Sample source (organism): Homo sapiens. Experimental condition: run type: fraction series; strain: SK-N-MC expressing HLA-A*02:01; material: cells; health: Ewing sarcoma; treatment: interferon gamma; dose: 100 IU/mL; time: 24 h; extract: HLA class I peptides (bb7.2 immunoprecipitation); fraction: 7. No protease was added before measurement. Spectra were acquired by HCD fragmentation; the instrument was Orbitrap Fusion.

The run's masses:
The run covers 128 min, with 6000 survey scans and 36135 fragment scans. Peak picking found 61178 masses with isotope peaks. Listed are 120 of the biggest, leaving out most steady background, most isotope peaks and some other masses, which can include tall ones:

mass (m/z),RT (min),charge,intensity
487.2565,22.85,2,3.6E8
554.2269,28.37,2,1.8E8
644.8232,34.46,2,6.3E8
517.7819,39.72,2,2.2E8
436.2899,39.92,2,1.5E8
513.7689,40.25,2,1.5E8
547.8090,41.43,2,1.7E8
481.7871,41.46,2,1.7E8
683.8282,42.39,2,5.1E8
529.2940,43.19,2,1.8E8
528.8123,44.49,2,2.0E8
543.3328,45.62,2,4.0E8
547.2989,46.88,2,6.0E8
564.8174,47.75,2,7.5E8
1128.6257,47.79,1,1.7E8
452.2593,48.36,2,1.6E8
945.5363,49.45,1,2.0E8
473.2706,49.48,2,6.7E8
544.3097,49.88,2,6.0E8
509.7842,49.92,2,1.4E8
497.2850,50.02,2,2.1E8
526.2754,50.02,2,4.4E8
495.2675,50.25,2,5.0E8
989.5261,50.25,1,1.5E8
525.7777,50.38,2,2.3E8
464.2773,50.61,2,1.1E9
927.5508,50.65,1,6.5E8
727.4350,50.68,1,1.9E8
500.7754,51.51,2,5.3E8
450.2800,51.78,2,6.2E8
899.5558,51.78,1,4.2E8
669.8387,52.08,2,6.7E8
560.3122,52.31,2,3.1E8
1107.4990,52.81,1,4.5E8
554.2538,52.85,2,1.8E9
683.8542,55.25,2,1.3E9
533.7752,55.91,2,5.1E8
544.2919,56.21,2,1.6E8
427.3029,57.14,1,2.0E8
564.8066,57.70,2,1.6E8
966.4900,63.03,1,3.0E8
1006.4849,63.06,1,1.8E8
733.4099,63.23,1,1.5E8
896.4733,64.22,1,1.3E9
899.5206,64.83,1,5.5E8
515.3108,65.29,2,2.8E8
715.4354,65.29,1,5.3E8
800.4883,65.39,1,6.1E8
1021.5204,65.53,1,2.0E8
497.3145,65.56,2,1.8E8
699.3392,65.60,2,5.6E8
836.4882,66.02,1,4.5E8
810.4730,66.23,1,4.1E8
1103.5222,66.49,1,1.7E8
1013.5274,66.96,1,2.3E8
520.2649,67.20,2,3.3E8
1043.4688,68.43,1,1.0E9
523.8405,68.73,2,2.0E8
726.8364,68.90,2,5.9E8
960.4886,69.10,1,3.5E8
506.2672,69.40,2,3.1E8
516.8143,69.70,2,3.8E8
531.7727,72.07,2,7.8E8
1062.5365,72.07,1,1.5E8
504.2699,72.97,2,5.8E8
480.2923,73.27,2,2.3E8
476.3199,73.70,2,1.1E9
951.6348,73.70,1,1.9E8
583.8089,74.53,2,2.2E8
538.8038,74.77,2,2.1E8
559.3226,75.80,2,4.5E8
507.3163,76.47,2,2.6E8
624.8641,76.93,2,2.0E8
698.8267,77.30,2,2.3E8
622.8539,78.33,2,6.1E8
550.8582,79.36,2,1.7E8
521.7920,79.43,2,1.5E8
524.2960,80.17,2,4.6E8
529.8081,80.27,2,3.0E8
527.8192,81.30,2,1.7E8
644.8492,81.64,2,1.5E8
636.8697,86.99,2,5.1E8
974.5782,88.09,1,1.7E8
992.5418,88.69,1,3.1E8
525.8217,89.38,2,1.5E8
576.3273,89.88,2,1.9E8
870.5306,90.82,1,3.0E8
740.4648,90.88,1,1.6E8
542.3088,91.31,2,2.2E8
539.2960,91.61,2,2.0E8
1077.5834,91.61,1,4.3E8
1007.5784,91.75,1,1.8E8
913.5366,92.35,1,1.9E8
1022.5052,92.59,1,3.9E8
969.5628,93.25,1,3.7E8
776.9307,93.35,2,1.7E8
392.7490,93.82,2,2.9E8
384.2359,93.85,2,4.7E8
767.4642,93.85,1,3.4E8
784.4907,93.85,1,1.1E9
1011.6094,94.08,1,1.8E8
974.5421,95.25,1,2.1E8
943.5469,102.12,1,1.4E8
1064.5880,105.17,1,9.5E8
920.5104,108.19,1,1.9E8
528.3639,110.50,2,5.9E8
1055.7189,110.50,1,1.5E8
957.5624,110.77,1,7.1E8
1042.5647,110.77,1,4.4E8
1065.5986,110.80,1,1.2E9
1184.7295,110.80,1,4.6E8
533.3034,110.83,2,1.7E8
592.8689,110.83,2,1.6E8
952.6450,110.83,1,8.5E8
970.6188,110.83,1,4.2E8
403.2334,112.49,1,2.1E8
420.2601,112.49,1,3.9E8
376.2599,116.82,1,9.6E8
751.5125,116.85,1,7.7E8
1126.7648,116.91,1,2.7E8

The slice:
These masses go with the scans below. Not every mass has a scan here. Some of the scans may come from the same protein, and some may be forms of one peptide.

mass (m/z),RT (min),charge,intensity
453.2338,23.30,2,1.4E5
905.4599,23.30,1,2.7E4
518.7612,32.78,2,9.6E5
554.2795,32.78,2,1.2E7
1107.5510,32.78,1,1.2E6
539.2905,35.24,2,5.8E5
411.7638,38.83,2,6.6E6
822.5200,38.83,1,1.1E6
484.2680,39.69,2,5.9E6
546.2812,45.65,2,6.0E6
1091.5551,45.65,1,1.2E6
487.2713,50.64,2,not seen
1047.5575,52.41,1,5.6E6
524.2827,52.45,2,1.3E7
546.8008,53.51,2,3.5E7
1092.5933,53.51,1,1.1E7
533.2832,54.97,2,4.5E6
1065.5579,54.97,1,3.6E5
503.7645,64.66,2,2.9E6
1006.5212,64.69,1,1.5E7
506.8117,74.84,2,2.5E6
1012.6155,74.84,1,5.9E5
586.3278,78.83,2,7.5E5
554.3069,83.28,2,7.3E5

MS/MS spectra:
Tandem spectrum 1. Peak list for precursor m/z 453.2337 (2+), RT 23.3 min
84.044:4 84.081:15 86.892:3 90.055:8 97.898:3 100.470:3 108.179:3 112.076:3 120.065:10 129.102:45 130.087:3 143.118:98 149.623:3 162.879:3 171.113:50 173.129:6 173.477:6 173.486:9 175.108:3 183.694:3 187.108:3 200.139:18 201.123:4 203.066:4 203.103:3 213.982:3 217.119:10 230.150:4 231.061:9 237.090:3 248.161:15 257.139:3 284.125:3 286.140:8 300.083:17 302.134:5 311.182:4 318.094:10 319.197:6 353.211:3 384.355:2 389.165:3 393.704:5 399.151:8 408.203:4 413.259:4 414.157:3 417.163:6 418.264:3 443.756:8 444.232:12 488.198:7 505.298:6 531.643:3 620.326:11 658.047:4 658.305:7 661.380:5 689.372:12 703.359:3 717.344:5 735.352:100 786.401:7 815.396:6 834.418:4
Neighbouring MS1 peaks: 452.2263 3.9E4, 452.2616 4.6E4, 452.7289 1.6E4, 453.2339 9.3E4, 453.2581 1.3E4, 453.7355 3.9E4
Leading candidate: AVDDSVAKT (confidence 99%)
From: Regulator of nonsense transcripts 1 (UPF1, Q92900)
Interpreted peaks:
735.352 y7
143.118 a2
171.113 b2
200.139 internal-AK
300.083 internal-DDS-H2O
84.081 Imm-K-NH3
248.161 y2
620.326 y6
318.094 internal-DDS
120.065 y1
231.061 internal-DD
286.140 b3
658.305 b7
786.401 b8
488.198 b5
417.163 internal-VDDS
319.197 y3
505.298 y5
302.134 internal-DSV
393.704 b8++
717.344 y7-H2O
230.150 y2-H2O
201.123 y4-NH3++
203.066 internal-DS
834.418 y8
418.264 y4
284.125 internal-DSV-H2O
187.108 internal-SV

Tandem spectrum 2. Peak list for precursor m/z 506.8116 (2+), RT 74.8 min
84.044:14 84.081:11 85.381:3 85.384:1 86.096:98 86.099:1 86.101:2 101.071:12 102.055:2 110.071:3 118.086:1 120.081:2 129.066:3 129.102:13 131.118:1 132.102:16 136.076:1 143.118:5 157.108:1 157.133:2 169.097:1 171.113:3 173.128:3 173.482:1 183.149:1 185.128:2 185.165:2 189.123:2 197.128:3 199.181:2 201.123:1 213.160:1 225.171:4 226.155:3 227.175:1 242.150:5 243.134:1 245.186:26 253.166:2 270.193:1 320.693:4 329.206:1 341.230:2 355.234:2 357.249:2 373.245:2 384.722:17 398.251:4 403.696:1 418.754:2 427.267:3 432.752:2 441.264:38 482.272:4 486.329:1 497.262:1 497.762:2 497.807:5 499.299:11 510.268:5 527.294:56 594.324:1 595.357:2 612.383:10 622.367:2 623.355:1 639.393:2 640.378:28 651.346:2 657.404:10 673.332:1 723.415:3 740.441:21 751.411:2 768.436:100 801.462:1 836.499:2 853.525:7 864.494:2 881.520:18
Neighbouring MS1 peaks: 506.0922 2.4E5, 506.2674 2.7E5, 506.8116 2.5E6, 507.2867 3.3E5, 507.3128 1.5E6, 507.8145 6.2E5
Leading candidate: RLAGELQLL (confidence 95%)
From: Centromere protein F (CENPF, P49454)
Interpreted peaks:
768.436 b7
86.096 Imm-L/I
527.294 b5
441.264 b8++
640.378 b6
245.186 y2
740.441 a7
881.520 b8
384.722 b7++
132.102 y1
84.044 Imm-E-H2O
101.071 Imm-Q
499.299 a5
612.383 a6
853.525 a8
497.807 parent-H2O++
510.268 b5-NH3
242.150 internal-LQ
398.251 b4
320.693 b6++
129.066 internal-AG
751.411 b7-NH3
864.494 b8-NH3
102.055 Imm-E
341.230 b3
185.128 internal-LA
373.245 y3
432.752 b8-NH3++
253.166 b2-NH3
355.234 y3-H2O
157.133 internal-LA-CO
622.367 b6-H2O
270.193 b2
227.175 y2-H2O
486.329 y4
623.355 b6-NH3
243.134 internal-EL

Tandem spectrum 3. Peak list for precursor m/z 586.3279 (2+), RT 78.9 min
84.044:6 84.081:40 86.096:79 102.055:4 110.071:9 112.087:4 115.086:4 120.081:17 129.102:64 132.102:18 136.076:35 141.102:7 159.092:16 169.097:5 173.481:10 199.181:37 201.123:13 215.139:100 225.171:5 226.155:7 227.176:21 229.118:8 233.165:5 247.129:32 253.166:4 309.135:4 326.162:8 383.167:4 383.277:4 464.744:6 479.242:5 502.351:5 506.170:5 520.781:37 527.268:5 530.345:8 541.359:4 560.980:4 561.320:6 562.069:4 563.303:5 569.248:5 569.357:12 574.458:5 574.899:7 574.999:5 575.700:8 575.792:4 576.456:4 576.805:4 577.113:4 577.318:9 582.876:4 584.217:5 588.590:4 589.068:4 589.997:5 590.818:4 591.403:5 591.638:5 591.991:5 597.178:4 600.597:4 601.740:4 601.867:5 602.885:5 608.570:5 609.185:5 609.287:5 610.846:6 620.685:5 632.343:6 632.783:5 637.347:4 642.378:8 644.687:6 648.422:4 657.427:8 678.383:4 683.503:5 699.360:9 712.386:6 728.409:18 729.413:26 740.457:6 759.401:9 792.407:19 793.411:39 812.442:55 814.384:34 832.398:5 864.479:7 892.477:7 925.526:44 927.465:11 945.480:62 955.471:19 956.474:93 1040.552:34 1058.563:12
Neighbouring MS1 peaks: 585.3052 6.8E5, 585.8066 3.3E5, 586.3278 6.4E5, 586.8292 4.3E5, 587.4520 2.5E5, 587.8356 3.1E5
Leading candidate: ILWRQDIDL (confidence 99%)
From: Nuclear factor erythroid 2-related factor 2 (NFE2L2, Q16236) (or a close relative)
Interpreted peaks:
86.096 Imm-L/I
945.480 y7
812.442 b6
925.526 b7
199.181 a2
520.781 b8++
1040.552 b8
247.129 y2
227.176 b2
132.102 y1
159.092 Imm-W
1058.563 y8
569.357 b4
927.465 y7-H2O
577.318 parent-H2O++
759.401 y6
229.118 y2-H2O
84.044 Imm-Q-NH3
112.087 Imm-R-NH3
541.359 a4

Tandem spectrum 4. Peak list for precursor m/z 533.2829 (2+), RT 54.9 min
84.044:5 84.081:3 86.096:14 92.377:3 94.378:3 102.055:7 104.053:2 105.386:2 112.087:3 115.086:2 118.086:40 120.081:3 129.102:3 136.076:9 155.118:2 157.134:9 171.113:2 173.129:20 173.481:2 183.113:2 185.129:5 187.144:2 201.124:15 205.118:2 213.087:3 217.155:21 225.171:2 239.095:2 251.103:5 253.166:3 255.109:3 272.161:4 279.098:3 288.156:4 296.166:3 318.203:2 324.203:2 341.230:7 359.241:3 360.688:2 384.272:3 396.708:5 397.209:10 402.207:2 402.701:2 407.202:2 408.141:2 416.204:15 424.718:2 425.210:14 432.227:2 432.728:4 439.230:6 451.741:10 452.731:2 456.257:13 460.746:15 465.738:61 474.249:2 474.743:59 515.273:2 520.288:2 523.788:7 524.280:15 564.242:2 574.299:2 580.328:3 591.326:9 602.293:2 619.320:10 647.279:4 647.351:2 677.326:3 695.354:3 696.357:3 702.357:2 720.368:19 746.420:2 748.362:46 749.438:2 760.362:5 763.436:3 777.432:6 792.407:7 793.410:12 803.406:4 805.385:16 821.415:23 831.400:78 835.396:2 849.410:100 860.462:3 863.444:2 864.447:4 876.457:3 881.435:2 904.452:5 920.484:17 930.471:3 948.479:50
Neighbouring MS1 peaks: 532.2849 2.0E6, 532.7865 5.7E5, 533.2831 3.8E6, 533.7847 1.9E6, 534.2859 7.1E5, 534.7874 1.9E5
Leading candidate: ALRDYETVV (confidence 99%)
From: Serine/threonine-protein phosphatase 5 (PPP5C, P53041)
Interpreted peaks:
849.410 b7
831.400 b7-H2O
465.738 b8-H2O++
474.743 b8++
948.479 b8
748.362 b6
118.086 y1
821.415 a7
217.155 y2
173.129 internal-TV-CO
720.368 a6
920.484 a8
201.124 internal-TV
416.204 b7-H2O++
524.280 parent-H2O++
425.210 b7++
86.096 Imm-L/I
456.257 b4
619.320 b5
136.076 Imm-Y
157.134 a2
591.326 a5
102.055 Imm-E
341.230 b3
439.230 b4-NH3
185.129 b2
251.103 internal-DY-CO
84.044 Imm-E-H2O
112.087 Imm-R-NH3
279.098 internal-DY
930.471 b8-H2O
318.203 y3
183.113 internal-TV-H2O
564.242 internal-RDYE
324.203 b3-NH3
881.435 y7
602.293 b5-NH3
408.141 internal-DYE

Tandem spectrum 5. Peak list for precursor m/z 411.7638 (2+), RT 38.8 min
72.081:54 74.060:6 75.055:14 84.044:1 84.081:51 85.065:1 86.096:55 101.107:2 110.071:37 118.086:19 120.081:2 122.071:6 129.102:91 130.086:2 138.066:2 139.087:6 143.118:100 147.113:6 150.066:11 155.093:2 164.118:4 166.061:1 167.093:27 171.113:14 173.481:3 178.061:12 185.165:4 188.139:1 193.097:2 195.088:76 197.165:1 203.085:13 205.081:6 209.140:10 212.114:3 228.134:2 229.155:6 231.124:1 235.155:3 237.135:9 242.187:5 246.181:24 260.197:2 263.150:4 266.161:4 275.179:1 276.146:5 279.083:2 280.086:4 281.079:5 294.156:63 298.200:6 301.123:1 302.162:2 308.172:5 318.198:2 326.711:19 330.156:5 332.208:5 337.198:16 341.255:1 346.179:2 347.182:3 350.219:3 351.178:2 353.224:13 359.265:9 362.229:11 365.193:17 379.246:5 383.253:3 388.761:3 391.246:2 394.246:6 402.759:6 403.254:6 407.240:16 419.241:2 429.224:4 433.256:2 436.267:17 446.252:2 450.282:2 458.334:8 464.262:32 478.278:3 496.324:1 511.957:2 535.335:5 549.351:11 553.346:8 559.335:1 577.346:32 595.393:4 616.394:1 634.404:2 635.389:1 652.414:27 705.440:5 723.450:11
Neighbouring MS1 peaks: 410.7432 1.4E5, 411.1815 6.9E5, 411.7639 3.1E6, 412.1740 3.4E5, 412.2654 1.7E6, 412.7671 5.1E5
Leading candidate: GIGHVIKV (confidence 99%)
From: Regulator of nonsense transcripts 1 (UPF1, Q92900)
Interpreted peaks:
143.118 a2
195.088 internal-GH
294.156 internal-GHV
86.096 Imm-L/I
72.081 Imm-V
84.081 Imm-K-NH3
110.071 Imm-H
577.346 b6
464.262 b5
652.414 y6
167.093 internal-GH-CO
246.181 y2
326.711 y6++
118.086 y1
365.193 b4
436.267 a5
337.198 a4
407.240 internal-IGHV
171.113 b2
353.224 b7++
549.351 a6
209.140 internal-HV-CO
359.265 y3
237.135 internal-HV
458.334 y4
229.155 y2-NH3
298.200 y5++
403.254 parent-NH3++
402.759 parent-H2O++
705.440 b7
308.172 internal-IGH
242.187 internal-IK
595.393 y5
350.219 internal-HVI
383.253 y7++
347.182 b4-H2O
101.107 Imm-K
228.134 b3
318.198 y6-NH3++
446.252 b5-H2O
559.335 b6-H2O
341.255 y3-H2O
635.389 y6-NH3

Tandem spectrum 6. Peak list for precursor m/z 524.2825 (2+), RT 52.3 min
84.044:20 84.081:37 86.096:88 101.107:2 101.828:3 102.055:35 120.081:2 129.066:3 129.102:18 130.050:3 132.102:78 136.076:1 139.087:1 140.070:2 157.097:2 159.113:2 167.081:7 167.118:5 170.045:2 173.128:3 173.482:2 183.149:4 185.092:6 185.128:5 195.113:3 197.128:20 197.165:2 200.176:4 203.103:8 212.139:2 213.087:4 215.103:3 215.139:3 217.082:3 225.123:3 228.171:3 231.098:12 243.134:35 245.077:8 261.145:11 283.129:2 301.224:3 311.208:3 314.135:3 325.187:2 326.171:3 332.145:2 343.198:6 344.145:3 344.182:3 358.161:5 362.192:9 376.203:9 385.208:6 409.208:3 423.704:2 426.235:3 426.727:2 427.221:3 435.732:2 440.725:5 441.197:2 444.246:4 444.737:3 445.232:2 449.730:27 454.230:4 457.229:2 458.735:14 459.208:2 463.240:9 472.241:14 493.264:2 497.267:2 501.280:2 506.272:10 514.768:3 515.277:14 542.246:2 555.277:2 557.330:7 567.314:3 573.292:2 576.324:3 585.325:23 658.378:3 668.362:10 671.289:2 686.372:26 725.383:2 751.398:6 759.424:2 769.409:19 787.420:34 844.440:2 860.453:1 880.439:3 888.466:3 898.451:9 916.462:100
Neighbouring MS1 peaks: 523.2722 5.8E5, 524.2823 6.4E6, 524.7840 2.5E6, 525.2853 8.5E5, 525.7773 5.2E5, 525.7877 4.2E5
Leading candidate: KVDELTTEI (confidence 99%)
From: Centromere protein F (CENPF, P49454)
Interpreted peaks:
916.462 b8
86.096 Imm-L/I
132.102 y1
84.081 Imm-K-NH3
102.055 Imm-E
243.134 y2-H2O
787.420 b7
449.730 b8-H2O++
686.372 b6
585.325 b5
197.128 internal-LT-H2O
84.044 Imm-E-H2O
769.409 b7-H2O
515.277 parent-H2O++
458.735 b8++
472.241 b4
231.098 internal-TE
261.145 y2
668.362 b6-H2O
362.192 y3
898.451 b8-H2O
463.240 y4
245.077 internal-DE
203.103 internal-TT
557.330 a5
385.208 b7-H2O++
185.092 internal-TT-H2O
343.198 b3
358.161 internal-DEL
444.246 a4
454.230 b4-H2O
200.176 a2
213.087 internal-TE-H2O
344.145 internal-VDE
888.466 a8
314.135 internal-TTE-H2O
576.324 y5
215.103 internal-VD
326.171 b3-NH3
228.171 b2
215.139 internal-LT
217.082 internal-DE-CO
344.182 y3-H2O
567.314 b5-H2O
658.378 a6
332.145 internal-TTE
325.187 b3-H2O
445.232 y4-H2O
759.424 a7
457.229 internal-VDEL
459.208 internal-DELT
101.107 a1

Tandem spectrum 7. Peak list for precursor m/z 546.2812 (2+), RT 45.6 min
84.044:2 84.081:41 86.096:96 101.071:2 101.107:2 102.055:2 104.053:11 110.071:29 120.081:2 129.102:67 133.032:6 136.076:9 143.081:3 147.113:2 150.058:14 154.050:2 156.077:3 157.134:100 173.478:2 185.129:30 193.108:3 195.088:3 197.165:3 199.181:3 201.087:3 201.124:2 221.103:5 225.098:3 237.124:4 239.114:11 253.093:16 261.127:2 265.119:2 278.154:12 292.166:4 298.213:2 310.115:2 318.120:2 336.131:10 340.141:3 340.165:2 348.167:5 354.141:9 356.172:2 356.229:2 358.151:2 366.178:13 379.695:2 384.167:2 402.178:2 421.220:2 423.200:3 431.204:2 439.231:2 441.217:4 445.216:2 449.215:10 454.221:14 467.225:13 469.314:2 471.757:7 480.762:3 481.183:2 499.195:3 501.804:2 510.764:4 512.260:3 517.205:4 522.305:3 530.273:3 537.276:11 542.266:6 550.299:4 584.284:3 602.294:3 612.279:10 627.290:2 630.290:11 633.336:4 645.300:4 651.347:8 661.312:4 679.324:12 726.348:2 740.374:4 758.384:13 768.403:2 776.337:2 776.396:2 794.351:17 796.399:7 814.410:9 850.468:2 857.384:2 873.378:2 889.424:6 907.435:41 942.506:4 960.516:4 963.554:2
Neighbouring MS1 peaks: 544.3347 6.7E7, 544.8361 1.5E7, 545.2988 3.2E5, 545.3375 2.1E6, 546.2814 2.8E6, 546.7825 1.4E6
Leading candidate: AILDHTYKM (confidence 99%)
From: Actin-like protein 6A (ACTL6A, O96019)
Interpreted peaks:
157.134 a2
86.096 Imm-L/I
84.081 Imm-K-NH3
907.435 y7
185.129 b2
110.071 Imm-H
794.351 y6
253.093 internal-DH
454.221 y7++
150.058 y1
467.225 internal-LDHT
366.178 internal-LDH
679.324 y5
278.154 y2
537.276 parent-H2O++
239.114 internal-HT
104.053 Imm-M
336.131 internal-DHT-H2O
814.410 b7
136.076 Imm-Y
354.141 internal-DHT
651.347 b6
471.757 b8++
796.399 b7-H2O
542.266 y4
889.424 y7-H2O
221.103 internal-HT-H2O
942.506 b8
633.336 b6-H2O
441.217 y3
510.764 y8++
517.205 internal-DHTY
292.166 internal-YK
550.299 b5
661.312 y5-H2O
237.124 internal-TY-CO
530.273 internal-HTYK
522.305 a5
225.098 internal-DH-CO
261.127 y2-NH3
265.119 internal-TY
776.337 y6-H2O
445.216 y7-H2O++
298.213 b3
340.165 y5++
402.178 internal-HTY
384.167 internal-HTY-H2O
101.107 Imm-K

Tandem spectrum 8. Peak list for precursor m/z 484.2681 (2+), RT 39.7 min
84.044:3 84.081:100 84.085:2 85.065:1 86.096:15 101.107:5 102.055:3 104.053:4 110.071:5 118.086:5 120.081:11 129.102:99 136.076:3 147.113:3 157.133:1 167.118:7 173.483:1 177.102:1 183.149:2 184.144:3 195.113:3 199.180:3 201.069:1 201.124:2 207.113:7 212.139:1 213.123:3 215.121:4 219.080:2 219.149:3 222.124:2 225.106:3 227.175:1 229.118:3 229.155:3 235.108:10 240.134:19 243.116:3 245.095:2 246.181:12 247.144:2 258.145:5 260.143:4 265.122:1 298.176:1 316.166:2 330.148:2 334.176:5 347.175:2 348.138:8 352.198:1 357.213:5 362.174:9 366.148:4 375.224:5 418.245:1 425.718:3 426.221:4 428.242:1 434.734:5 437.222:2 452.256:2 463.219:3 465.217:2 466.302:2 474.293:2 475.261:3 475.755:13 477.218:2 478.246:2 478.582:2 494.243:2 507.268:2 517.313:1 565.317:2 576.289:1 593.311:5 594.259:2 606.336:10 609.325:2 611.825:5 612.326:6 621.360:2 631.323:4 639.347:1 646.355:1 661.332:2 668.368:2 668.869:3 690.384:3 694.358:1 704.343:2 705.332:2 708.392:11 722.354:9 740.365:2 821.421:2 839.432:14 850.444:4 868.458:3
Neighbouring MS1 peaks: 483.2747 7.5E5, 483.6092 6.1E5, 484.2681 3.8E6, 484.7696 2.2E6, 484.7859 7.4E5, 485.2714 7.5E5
Leading candidate: KMSFVEKV (confidence 99%)
From: Centromere protein F (CENPF, P49454)
Interpreted peaks:
84.081 Imm-K-NH3
839.432 y7
475.755 parent-NH3++
246.181 y2
708.392 y6
120.081 Imm-F
722.354 b6
348.138 internal-MSF-H2O
118.086 y1
375.224 y3
357.213 y3-H2O
593.311 b5
334.176 internal-SFV
101.107 a1
104.053 Imm-M
366.148 internal-MSF
850.444 b7
260.143 b2
229.155 y2-NH3
463.219 internal-SFVE
475.261 parent-H2O++
102.055 Imm-E
84.044 Imm-E-H2O
690.384 y6-H2O
243.116 b2-NH3
474.293 y4
565.317 a5
465.217 internal-MSFV
494.243 b4
621.360 y5
821.421 y7-H2O
477.218 b4-NH3
347.175 b3
705.332 b6-NH3
330.148 b3-NH3
316.166 internal-SFV-H2O
704.343 b6-H2O
694.358 a6
576.289 b5-NH3

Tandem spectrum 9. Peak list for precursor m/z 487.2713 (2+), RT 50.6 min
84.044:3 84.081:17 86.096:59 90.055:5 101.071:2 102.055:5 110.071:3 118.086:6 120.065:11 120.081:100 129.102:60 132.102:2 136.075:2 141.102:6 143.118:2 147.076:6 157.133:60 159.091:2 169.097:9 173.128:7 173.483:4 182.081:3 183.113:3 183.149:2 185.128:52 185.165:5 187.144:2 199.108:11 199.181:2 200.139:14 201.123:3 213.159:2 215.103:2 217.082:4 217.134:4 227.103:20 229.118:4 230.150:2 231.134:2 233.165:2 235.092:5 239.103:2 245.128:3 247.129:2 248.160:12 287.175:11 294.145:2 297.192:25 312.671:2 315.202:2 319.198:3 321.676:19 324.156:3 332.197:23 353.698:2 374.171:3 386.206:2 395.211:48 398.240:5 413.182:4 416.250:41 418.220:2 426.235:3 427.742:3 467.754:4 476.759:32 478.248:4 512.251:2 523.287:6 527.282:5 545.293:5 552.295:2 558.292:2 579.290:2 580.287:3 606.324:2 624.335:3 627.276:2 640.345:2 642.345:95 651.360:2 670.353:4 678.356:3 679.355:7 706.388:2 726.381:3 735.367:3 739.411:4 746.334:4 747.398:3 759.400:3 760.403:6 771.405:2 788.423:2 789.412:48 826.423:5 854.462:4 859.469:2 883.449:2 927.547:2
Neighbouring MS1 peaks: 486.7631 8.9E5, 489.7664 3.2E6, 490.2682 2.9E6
Leading candidate: ALFPEPAKT (confidence 99%)
From: Chromosome alignment-maintaining phosphoprotein 1 (CHAMP1, Q96JM3)
Interpreted peaks:
120.081 Imm-F
642.345 y6
157.133 a2
86.096 Imm-L/I
185.128 b2
395.211 y7++
789.412 y7
416.250 y4
297.192 internal-PAK
332.197 b3
227.103 internal-PE
321.676 y6++
84.081 Imm-K-NH3
200.139 internal-AK
248.160 y2
199.108 internal-PE-CO
120.065 y1
169.097 internal-PA
523.287 internal-PEPAK
141.102 internal-PA-CO
527.282 y5-H2O
102.055 y1-H2O
545.293 y5
398.240 y4-H2O
217.134 internal-FP-CO
324.156 internal-PEP
245.128 internal-FP
726.381 b7
624.335 y6-H2O
84.044 Imm-E-H2O
319.198 y3
427.742 b8++
426.235 internal-EPAK
374.171 internal-FPE
312.671 y6-H2O++
771.405 y7-H2O
230.150 y2-H2O
231.134 y2-NH3
386.206 y7-H2O++
558.292 b5

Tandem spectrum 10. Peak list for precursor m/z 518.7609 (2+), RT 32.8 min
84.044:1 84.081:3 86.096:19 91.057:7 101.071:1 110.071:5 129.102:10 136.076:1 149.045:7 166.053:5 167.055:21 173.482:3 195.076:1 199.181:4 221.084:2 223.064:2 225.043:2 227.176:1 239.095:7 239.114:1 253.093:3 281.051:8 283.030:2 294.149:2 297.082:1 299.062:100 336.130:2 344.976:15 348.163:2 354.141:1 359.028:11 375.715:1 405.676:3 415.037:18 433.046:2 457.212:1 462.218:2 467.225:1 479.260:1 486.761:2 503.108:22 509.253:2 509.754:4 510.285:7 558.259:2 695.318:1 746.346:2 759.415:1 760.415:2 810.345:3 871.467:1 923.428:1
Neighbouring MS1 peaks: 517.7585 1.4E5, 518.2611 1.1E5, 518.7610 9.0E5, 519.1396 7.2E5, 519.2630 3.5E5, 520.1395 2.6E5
Leading candidate: ILDHTYKM(ox) (confidence 99%)
From: Actin-like protein 6A (ACTL6A, O96019)
Interpreted peaks:
86.096 Imm-L/I
166.053 y1
110.071 Imm-H
509.754 parent-H2O++
199.181 a2
84.081 Imm-K-NH3
810.345 y6
405.676 y6++
558.259 y4
294.149 y2
348.163 y5++
486.761 parent-CH4SO++
462.218 y7++
746.346 y6-CH4SO
871.467 b7
923.428 y7
695.318 y5
227.176 b2
457.212 y3
136.076 Imm-Y
479.260 b4

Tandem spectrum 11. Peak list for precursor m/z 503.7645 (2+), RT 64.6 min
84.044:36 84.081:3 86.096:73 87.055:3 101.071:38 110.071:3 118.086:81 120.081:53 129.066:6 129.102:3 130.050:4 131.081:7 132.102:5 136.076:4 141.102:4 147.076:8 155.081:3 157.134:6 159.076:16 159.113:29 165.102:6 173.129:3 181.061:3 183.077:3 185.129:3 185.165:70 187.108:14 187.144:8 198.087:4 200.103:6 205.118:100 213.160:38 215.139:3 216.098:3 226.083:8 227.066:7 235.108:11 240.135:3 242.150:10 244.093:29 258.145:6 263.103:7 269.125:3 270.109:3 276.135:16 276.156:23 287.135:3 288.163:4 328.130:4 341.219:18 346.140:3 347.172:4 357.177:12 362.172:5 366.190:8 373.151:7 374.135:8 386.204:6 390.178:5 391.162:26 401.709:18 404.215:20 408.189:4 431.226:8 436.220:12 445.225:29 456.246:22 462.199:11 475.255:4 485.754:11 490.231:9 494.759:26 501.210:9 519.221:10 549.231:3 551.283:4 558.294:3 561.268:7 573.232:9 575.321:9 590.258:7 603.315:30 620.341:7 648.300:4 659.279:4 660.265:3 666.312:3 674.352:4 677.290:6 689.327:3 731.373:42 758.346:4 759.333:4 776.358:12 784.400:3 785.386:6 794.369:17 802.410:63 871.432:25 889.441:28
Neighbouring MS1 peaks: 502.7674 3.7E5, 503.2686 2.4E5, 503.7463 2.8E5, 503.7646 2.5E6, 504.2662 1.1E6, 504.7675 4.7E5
Leading candidate: VIQDFQASV (confidence 99%)
From: Actin-like protein 6A (ACTL6A, O96019) (or a close relative)
Interpreted peaks:
205.118 y2
118.086 y1
86.096 Imm-L/I
185.165 a2
802.410 b7
120.081 Imm-F
731.373 b6
213.160 b2
101.071 Imm-Q
84.044 Imm-Q-NH3
603.315 b5
244.093 internal-QD
889.441 b8
494.759 parent-H2O++
391.162 internal-QDF
871.432 b8-H2O
276.156 y3
456.246 b4
404.215 y4
341.219 b3
794.369 y7
276.135 internal-FQ
159.076 internal-AS
187.108 y2-H2O
776.358 y7-H2O
357.177 internal-IQD
462.199 internal-DFQA
235.108 internal-DF-CO
519.221 internal-QDFQ
242.150 internal-IQ
575.321 a5
131.081 internal-AS-CO
263.103 internal-DF
785.386 b7-NH3
200.103 internal-QA
386.204 y4-H2O
258.145 y3-H2O
648.300 y6-H2O
347.172 internal-FQA
551.283 y5
666.312 y6
784.400 b7-H2O
216.098 internal-QD-CO
269.125 internal-QAS-H2O
287.135 internal-QAS

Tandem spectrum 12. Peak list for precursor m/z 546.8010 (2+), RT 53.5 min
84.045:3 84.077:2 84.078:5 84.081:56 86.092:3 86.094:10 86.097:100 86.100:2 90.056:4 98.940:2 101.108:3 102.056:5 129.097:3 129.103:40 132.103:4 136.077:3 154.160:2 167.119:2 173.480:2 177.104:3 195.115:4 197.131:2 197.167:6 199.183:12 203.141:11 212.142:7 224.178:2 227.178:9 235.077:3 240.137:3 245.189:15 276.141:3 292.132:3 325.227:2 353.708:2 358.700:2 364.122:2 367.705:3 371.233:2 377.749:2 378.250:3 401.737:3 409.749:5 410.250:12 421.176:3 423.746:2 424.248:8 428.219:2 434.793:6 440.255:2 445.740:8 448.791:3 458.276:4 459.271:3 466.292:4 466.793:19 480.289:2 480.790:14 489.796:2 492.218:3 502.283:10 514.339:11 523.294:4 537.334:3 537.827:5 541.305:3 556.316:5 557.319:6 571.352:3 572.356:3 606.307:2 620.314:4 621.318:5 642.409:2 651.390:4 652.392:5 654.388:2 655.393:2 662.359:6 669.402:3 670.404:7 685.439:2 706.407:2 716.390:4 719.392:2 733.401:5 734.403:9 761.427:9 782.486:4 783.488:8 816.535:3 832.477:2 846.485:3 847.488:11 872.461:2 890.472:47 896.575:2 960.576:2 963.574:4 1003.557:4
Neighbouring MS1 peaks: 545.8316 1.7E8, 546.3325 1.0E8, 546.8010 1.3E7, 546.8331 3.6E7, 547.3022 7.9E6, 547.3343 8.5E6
Leading candidate: KLYQEVEIA (confidence 90%)
From: Regulator of nonsense transcripts 1 (UPF1, Q92900)
Interpreted peaks:
86.097 Imm-L/I
84.081 Imm-K-NH3
890.472 b7
203.141 y2
502.283 b8++
761.427 b6
445.740 b7++
662.359 b5
102.056 Imm-E
1003.557 b8
90.056 y1
421.176 internal-YQE
136.077 Imm-Y
101.108 a1
84.045 Imm-E-H2O
872.461 b7-H2O
224.178 b2-H2O

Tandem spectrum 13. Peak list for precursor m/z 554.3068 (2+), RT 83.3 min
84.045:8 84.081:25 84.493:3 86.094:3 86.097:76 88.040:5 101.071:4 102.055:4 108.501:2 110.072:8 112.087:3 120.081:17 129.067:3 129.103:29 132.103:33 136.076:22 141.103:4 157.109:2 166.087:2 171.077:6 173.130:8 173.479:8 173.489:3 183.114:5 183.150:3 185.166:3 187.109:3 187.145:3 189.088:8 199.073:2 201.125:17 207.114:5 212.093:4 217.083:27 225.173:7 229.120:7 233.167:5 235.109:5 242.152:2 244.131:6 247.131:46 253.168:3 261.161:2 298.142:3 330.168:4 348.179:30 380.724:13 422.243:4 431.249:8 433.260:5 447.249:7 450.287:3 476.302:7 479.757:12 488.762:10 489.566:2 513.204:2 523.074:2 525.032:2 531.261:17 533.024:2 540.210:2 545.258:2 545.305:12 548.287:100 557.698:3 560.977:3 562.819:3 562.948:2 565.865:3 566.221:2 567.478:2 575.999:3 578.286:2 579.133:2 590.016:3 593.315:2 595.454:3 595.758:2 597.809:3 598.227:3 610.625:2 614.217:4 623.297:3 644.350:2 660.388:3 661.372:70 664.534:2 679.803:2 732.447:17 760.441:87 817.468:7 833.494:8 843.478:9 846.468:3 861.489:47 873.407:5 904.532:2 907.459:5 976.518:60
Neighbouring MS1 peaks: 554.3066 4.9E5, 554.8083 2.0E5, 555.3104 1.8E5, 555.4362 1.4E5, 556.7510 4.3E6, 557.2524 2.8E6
Leading candidate: RLYDIVTDL (confidence 99%)
From: D-2-hydroxyglutarate dehydrogenase, mitochondrial (D2HGDH, Q8N465)
Interpreted peaks:
548.287 b4
760.441 b6
86.097 Imm-L/I
661.372 b5
976.518 b8
861.489 b7
247.131 y2
132.103 y1
348.179 y3
217.083 internal-TD
136.076 Imm-Y
732.447 a6
531.261 b4-NH3
201.125 internal-VT
380.724 b6++
545.305 parent-H2O++
479.757 b8-H2O++
488.762 b8++
843.478 b7-H2O
189.088 internal-TD-CO
173.130 internal-VT-CO
833.494 a7
431.249 b7++
229.120 y2-H2O
447.249 y4
88.040 Imm-D
433.260 b3
183.114 internal-VT-H2O
330.168 y3-H2O
422.243 b7-H2O++
253.168 b2-NH3
112.087 Imm-R-NH3
644.350 b5-NH3
199.073 internal-TD-H2O

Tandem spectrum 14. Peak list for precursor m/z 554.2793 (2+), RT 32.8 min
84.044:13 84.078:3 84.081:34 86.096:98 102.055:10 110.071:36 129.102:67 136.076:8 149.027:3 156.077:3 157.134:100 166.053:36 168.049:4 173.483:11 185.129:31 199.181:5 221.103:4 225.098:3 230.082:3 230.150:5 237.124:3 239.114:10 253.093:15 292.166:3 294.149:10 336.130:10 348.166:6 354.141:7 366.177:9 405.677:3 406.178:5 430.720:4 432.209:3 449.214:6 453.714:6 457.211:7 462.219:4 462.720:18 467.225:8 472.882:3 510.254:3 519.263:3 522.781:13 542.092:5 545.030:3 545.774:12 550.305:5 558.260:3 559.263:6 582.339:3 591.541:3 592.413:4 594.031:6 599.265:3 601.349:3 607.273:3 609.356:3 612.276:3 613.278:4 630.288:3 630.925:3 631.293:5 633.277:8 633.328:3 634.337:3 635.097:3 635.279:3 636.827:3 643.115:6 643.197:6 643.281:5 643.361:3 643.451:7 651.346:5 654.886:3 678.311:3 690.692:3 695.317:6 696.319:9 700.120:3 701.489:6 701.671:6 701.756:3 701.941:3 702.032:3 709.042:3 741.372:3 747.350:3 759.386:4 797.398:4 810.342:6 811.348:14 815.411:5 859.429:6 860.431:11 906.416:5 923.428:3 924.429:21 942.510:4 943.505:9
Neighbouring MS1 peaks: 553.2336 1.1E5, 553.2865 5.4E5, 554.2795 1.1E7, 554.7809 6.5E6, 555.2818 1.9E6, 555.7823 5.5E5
Relative to scan 7, this peptide measures about 16.00 Da heavier. The peaks in common include scan 7's b2, b5, b6 and b8. Shifted by that mass: that scan's y1 to 166.053, y2 to 294.149, y3 to 457.211, y4 to 558.260, y5 to 695.317.
Leading candidate: AILDHTYKM(ox) (confidence 99%)
From: Actin-like protein 6A (ACTL6A, O96019)
Interpreted peaks:
157.134 a2
86.096 Imm-L/I
166.053 y1
110.071 Imm-H
84.081 Imm-K-NH3
185.129 b2
253.093 internal-DH
336.130 internal-DHT-H2O
294.149 y2
102.055 y1-CH4SO
239.114 internal-HT
366.177 internal-LDH
136.076 Imm-Y
467.225 internal-LDHT
354.141 internal-DHT
457.211 y3
348.166 y5++
810.342 y6
695.317 y5
859.429 y7-CH4SO
550.305 b5
230.150 y2-CH4SO
651.346 b6
462.219 y7++
221.103 internal-HT-H2O
942.510 b8
923.428 y7
558.260 y4
292.166 internal-YK
225.098 internal-DH-CO
405.677 y6++

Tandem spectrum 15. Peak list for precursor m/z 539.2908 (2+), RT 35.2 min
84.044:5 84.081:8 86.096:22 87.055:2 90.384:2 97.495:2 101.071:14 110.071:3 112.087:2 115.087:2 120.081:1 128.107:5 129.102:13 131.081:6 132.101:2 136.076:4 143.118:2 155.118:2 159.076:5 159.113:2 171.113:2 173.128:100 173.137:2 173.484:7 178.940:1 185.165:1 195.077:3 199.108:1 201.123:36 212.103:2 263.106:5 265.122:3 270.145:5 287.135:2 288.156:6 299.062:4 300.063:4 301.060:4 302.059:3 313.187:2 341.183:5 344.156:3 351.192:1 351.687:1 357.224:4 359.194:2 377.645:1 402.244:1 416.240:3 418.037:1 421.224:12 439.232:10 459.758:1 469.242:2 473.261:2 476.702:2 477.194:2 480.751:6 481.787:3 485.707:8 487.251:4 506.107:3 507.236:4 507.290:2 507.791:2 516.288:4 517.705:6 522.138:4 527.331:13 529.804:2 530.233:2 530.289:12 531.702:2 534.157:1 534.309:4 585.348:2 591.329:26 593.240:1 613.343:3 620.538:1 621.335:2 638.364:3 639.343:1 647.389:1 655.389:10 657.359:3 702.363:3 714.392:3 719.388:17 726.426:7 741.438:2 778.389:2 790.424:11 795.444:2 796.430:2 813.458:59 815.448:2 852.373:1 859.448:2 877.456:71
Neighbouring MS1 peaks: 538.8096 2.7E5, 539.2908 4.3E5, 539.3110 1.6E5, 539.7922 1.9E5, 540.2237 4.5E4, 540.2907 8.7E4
Leading candidate: TVSAQGIRM(ox)V (confidence 99%)
From: Protein FAM43A (FAM43A, Q8N2R8)
Interpreted peaks:
173.128 a2
877.456 y8
813.458 b8
201.123 b2
591.329 y5
86.096 Imm-L/I
719.388 y6
101.071 Imm-Q
527.331 y5-CH4SO
530.289 parent-H2O++
421.224 y3
790.424 y7
655.389 y6-CH4SO
439.232 y8++
726.426 y7-CH4SO
131.081 internal-SA-CO
288.156 b3
480.751 b9++
341.183 b4-H2O
270.145 b3-H2O
84.044 Imm-Q-NH3
159.076 internal-SA
357.224 y3-CH4SO
487.251 b5
534.309 y4
657.359 b7
265.122 y2
344.156 internal-SAQG
702.363 y6-NH3
287.135 internal-SAQ
796.430 b8-NH3
359.194 b4
859.448 y8-H2O
143.118 internal-GI-CO
507.791 parent-CH4SO++ iso1
507.290 parent-CH4SO++
112.087 Imm-R-NH3
795.444 b8-H2O
171.113 internal-GI
469.242 b5-H2O
639.343 b7-H2O
351.687 y6-NH3++

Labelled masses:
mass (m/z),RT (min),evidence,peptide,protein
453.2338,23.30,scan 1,AVDDSVAKT,UPF1
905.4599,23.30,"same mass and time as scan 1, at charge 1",AVDDSVAKT,UPF1
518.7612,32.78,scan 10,ILDHTYKM(ox),ACTL6A
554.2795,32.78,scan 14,AILDHTYKM(ox),ACTL6A
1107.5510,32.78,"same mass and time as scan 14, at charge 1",AILDHTYKM(ox),ACTL6A
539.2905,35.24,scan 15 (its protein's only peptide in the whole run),TVSAQGIRM(ox)V,FAM43A (rests on one peptide)
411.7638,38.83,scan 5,GIGHVIKV,UPF1
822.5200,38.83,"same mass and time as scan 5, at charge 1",GIGHVIKV,UPF1
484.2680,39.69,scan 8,KMSFVEKV,CENPF
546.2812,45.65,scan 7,AILDHTYKM,ACTL6A
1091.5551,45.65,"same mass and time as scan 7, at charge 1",AILDHTYKM,ACTL6A
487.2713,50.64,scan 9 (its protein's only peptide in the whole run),ALFPEPAKT,CHAMP1 (rests on one peptide)
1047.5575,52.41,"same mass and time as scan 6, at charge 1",KVDELTTEI,CENPF
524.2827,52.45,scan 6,KVDELTTEI,CENPF
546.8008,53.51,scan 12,KLYQEVEIA,UPF1
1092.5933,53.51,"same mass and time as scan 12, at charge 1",KLYQEVEIA,UPF1
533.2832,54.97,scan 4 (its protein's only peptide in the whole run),ALRDYETVV,PPP5C (rests on one peptide)
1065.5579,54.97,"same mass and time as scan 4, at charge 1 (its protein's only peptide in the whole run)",ALRDYETVV,PPP5C (rests on one peptide)
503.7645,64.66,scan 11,VIQDFQASV,ACTL6A (or a close relative)
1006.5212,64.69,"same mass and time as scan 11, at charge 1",VIQDFQASV,ACTL6A (or a close relative)
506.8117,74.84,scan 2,RLAGELQLL,CENPF
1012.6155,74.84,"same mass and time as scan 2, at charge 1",RLAGELQLL,CENPF
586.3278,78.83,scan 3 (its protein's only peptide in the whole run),ILWRQDIDL,NFE2L2 (or a close relative) (rests on one peptide)
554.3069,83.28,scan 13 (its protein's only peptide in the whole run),RLYDIVTDL,D2HGDH (rests on one peptide)

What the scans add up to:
- Scans 1, 5 and 12: 3 peptides of Regulator of nonsense transcripts 1 (UPF1, Q92900). These scans cover residues 88-96, 387-394 and 827-835 of its 1129 residues.
- Scans 2, 6 and 8: 3 peptides of Centromere protein F (CENPF, P49454). These scans cover residues 2604-2611, 2645-2653 and 2835-2843 of its 3114 residues.
- Scans 7, 10, 11 and 14: 3 peptides of Actin-like protein 6A (ACTL6A, O96019). These scans cover residues 101-109 and 258-266 of its 429 residues. 1 of the peptides could also come from a close relative.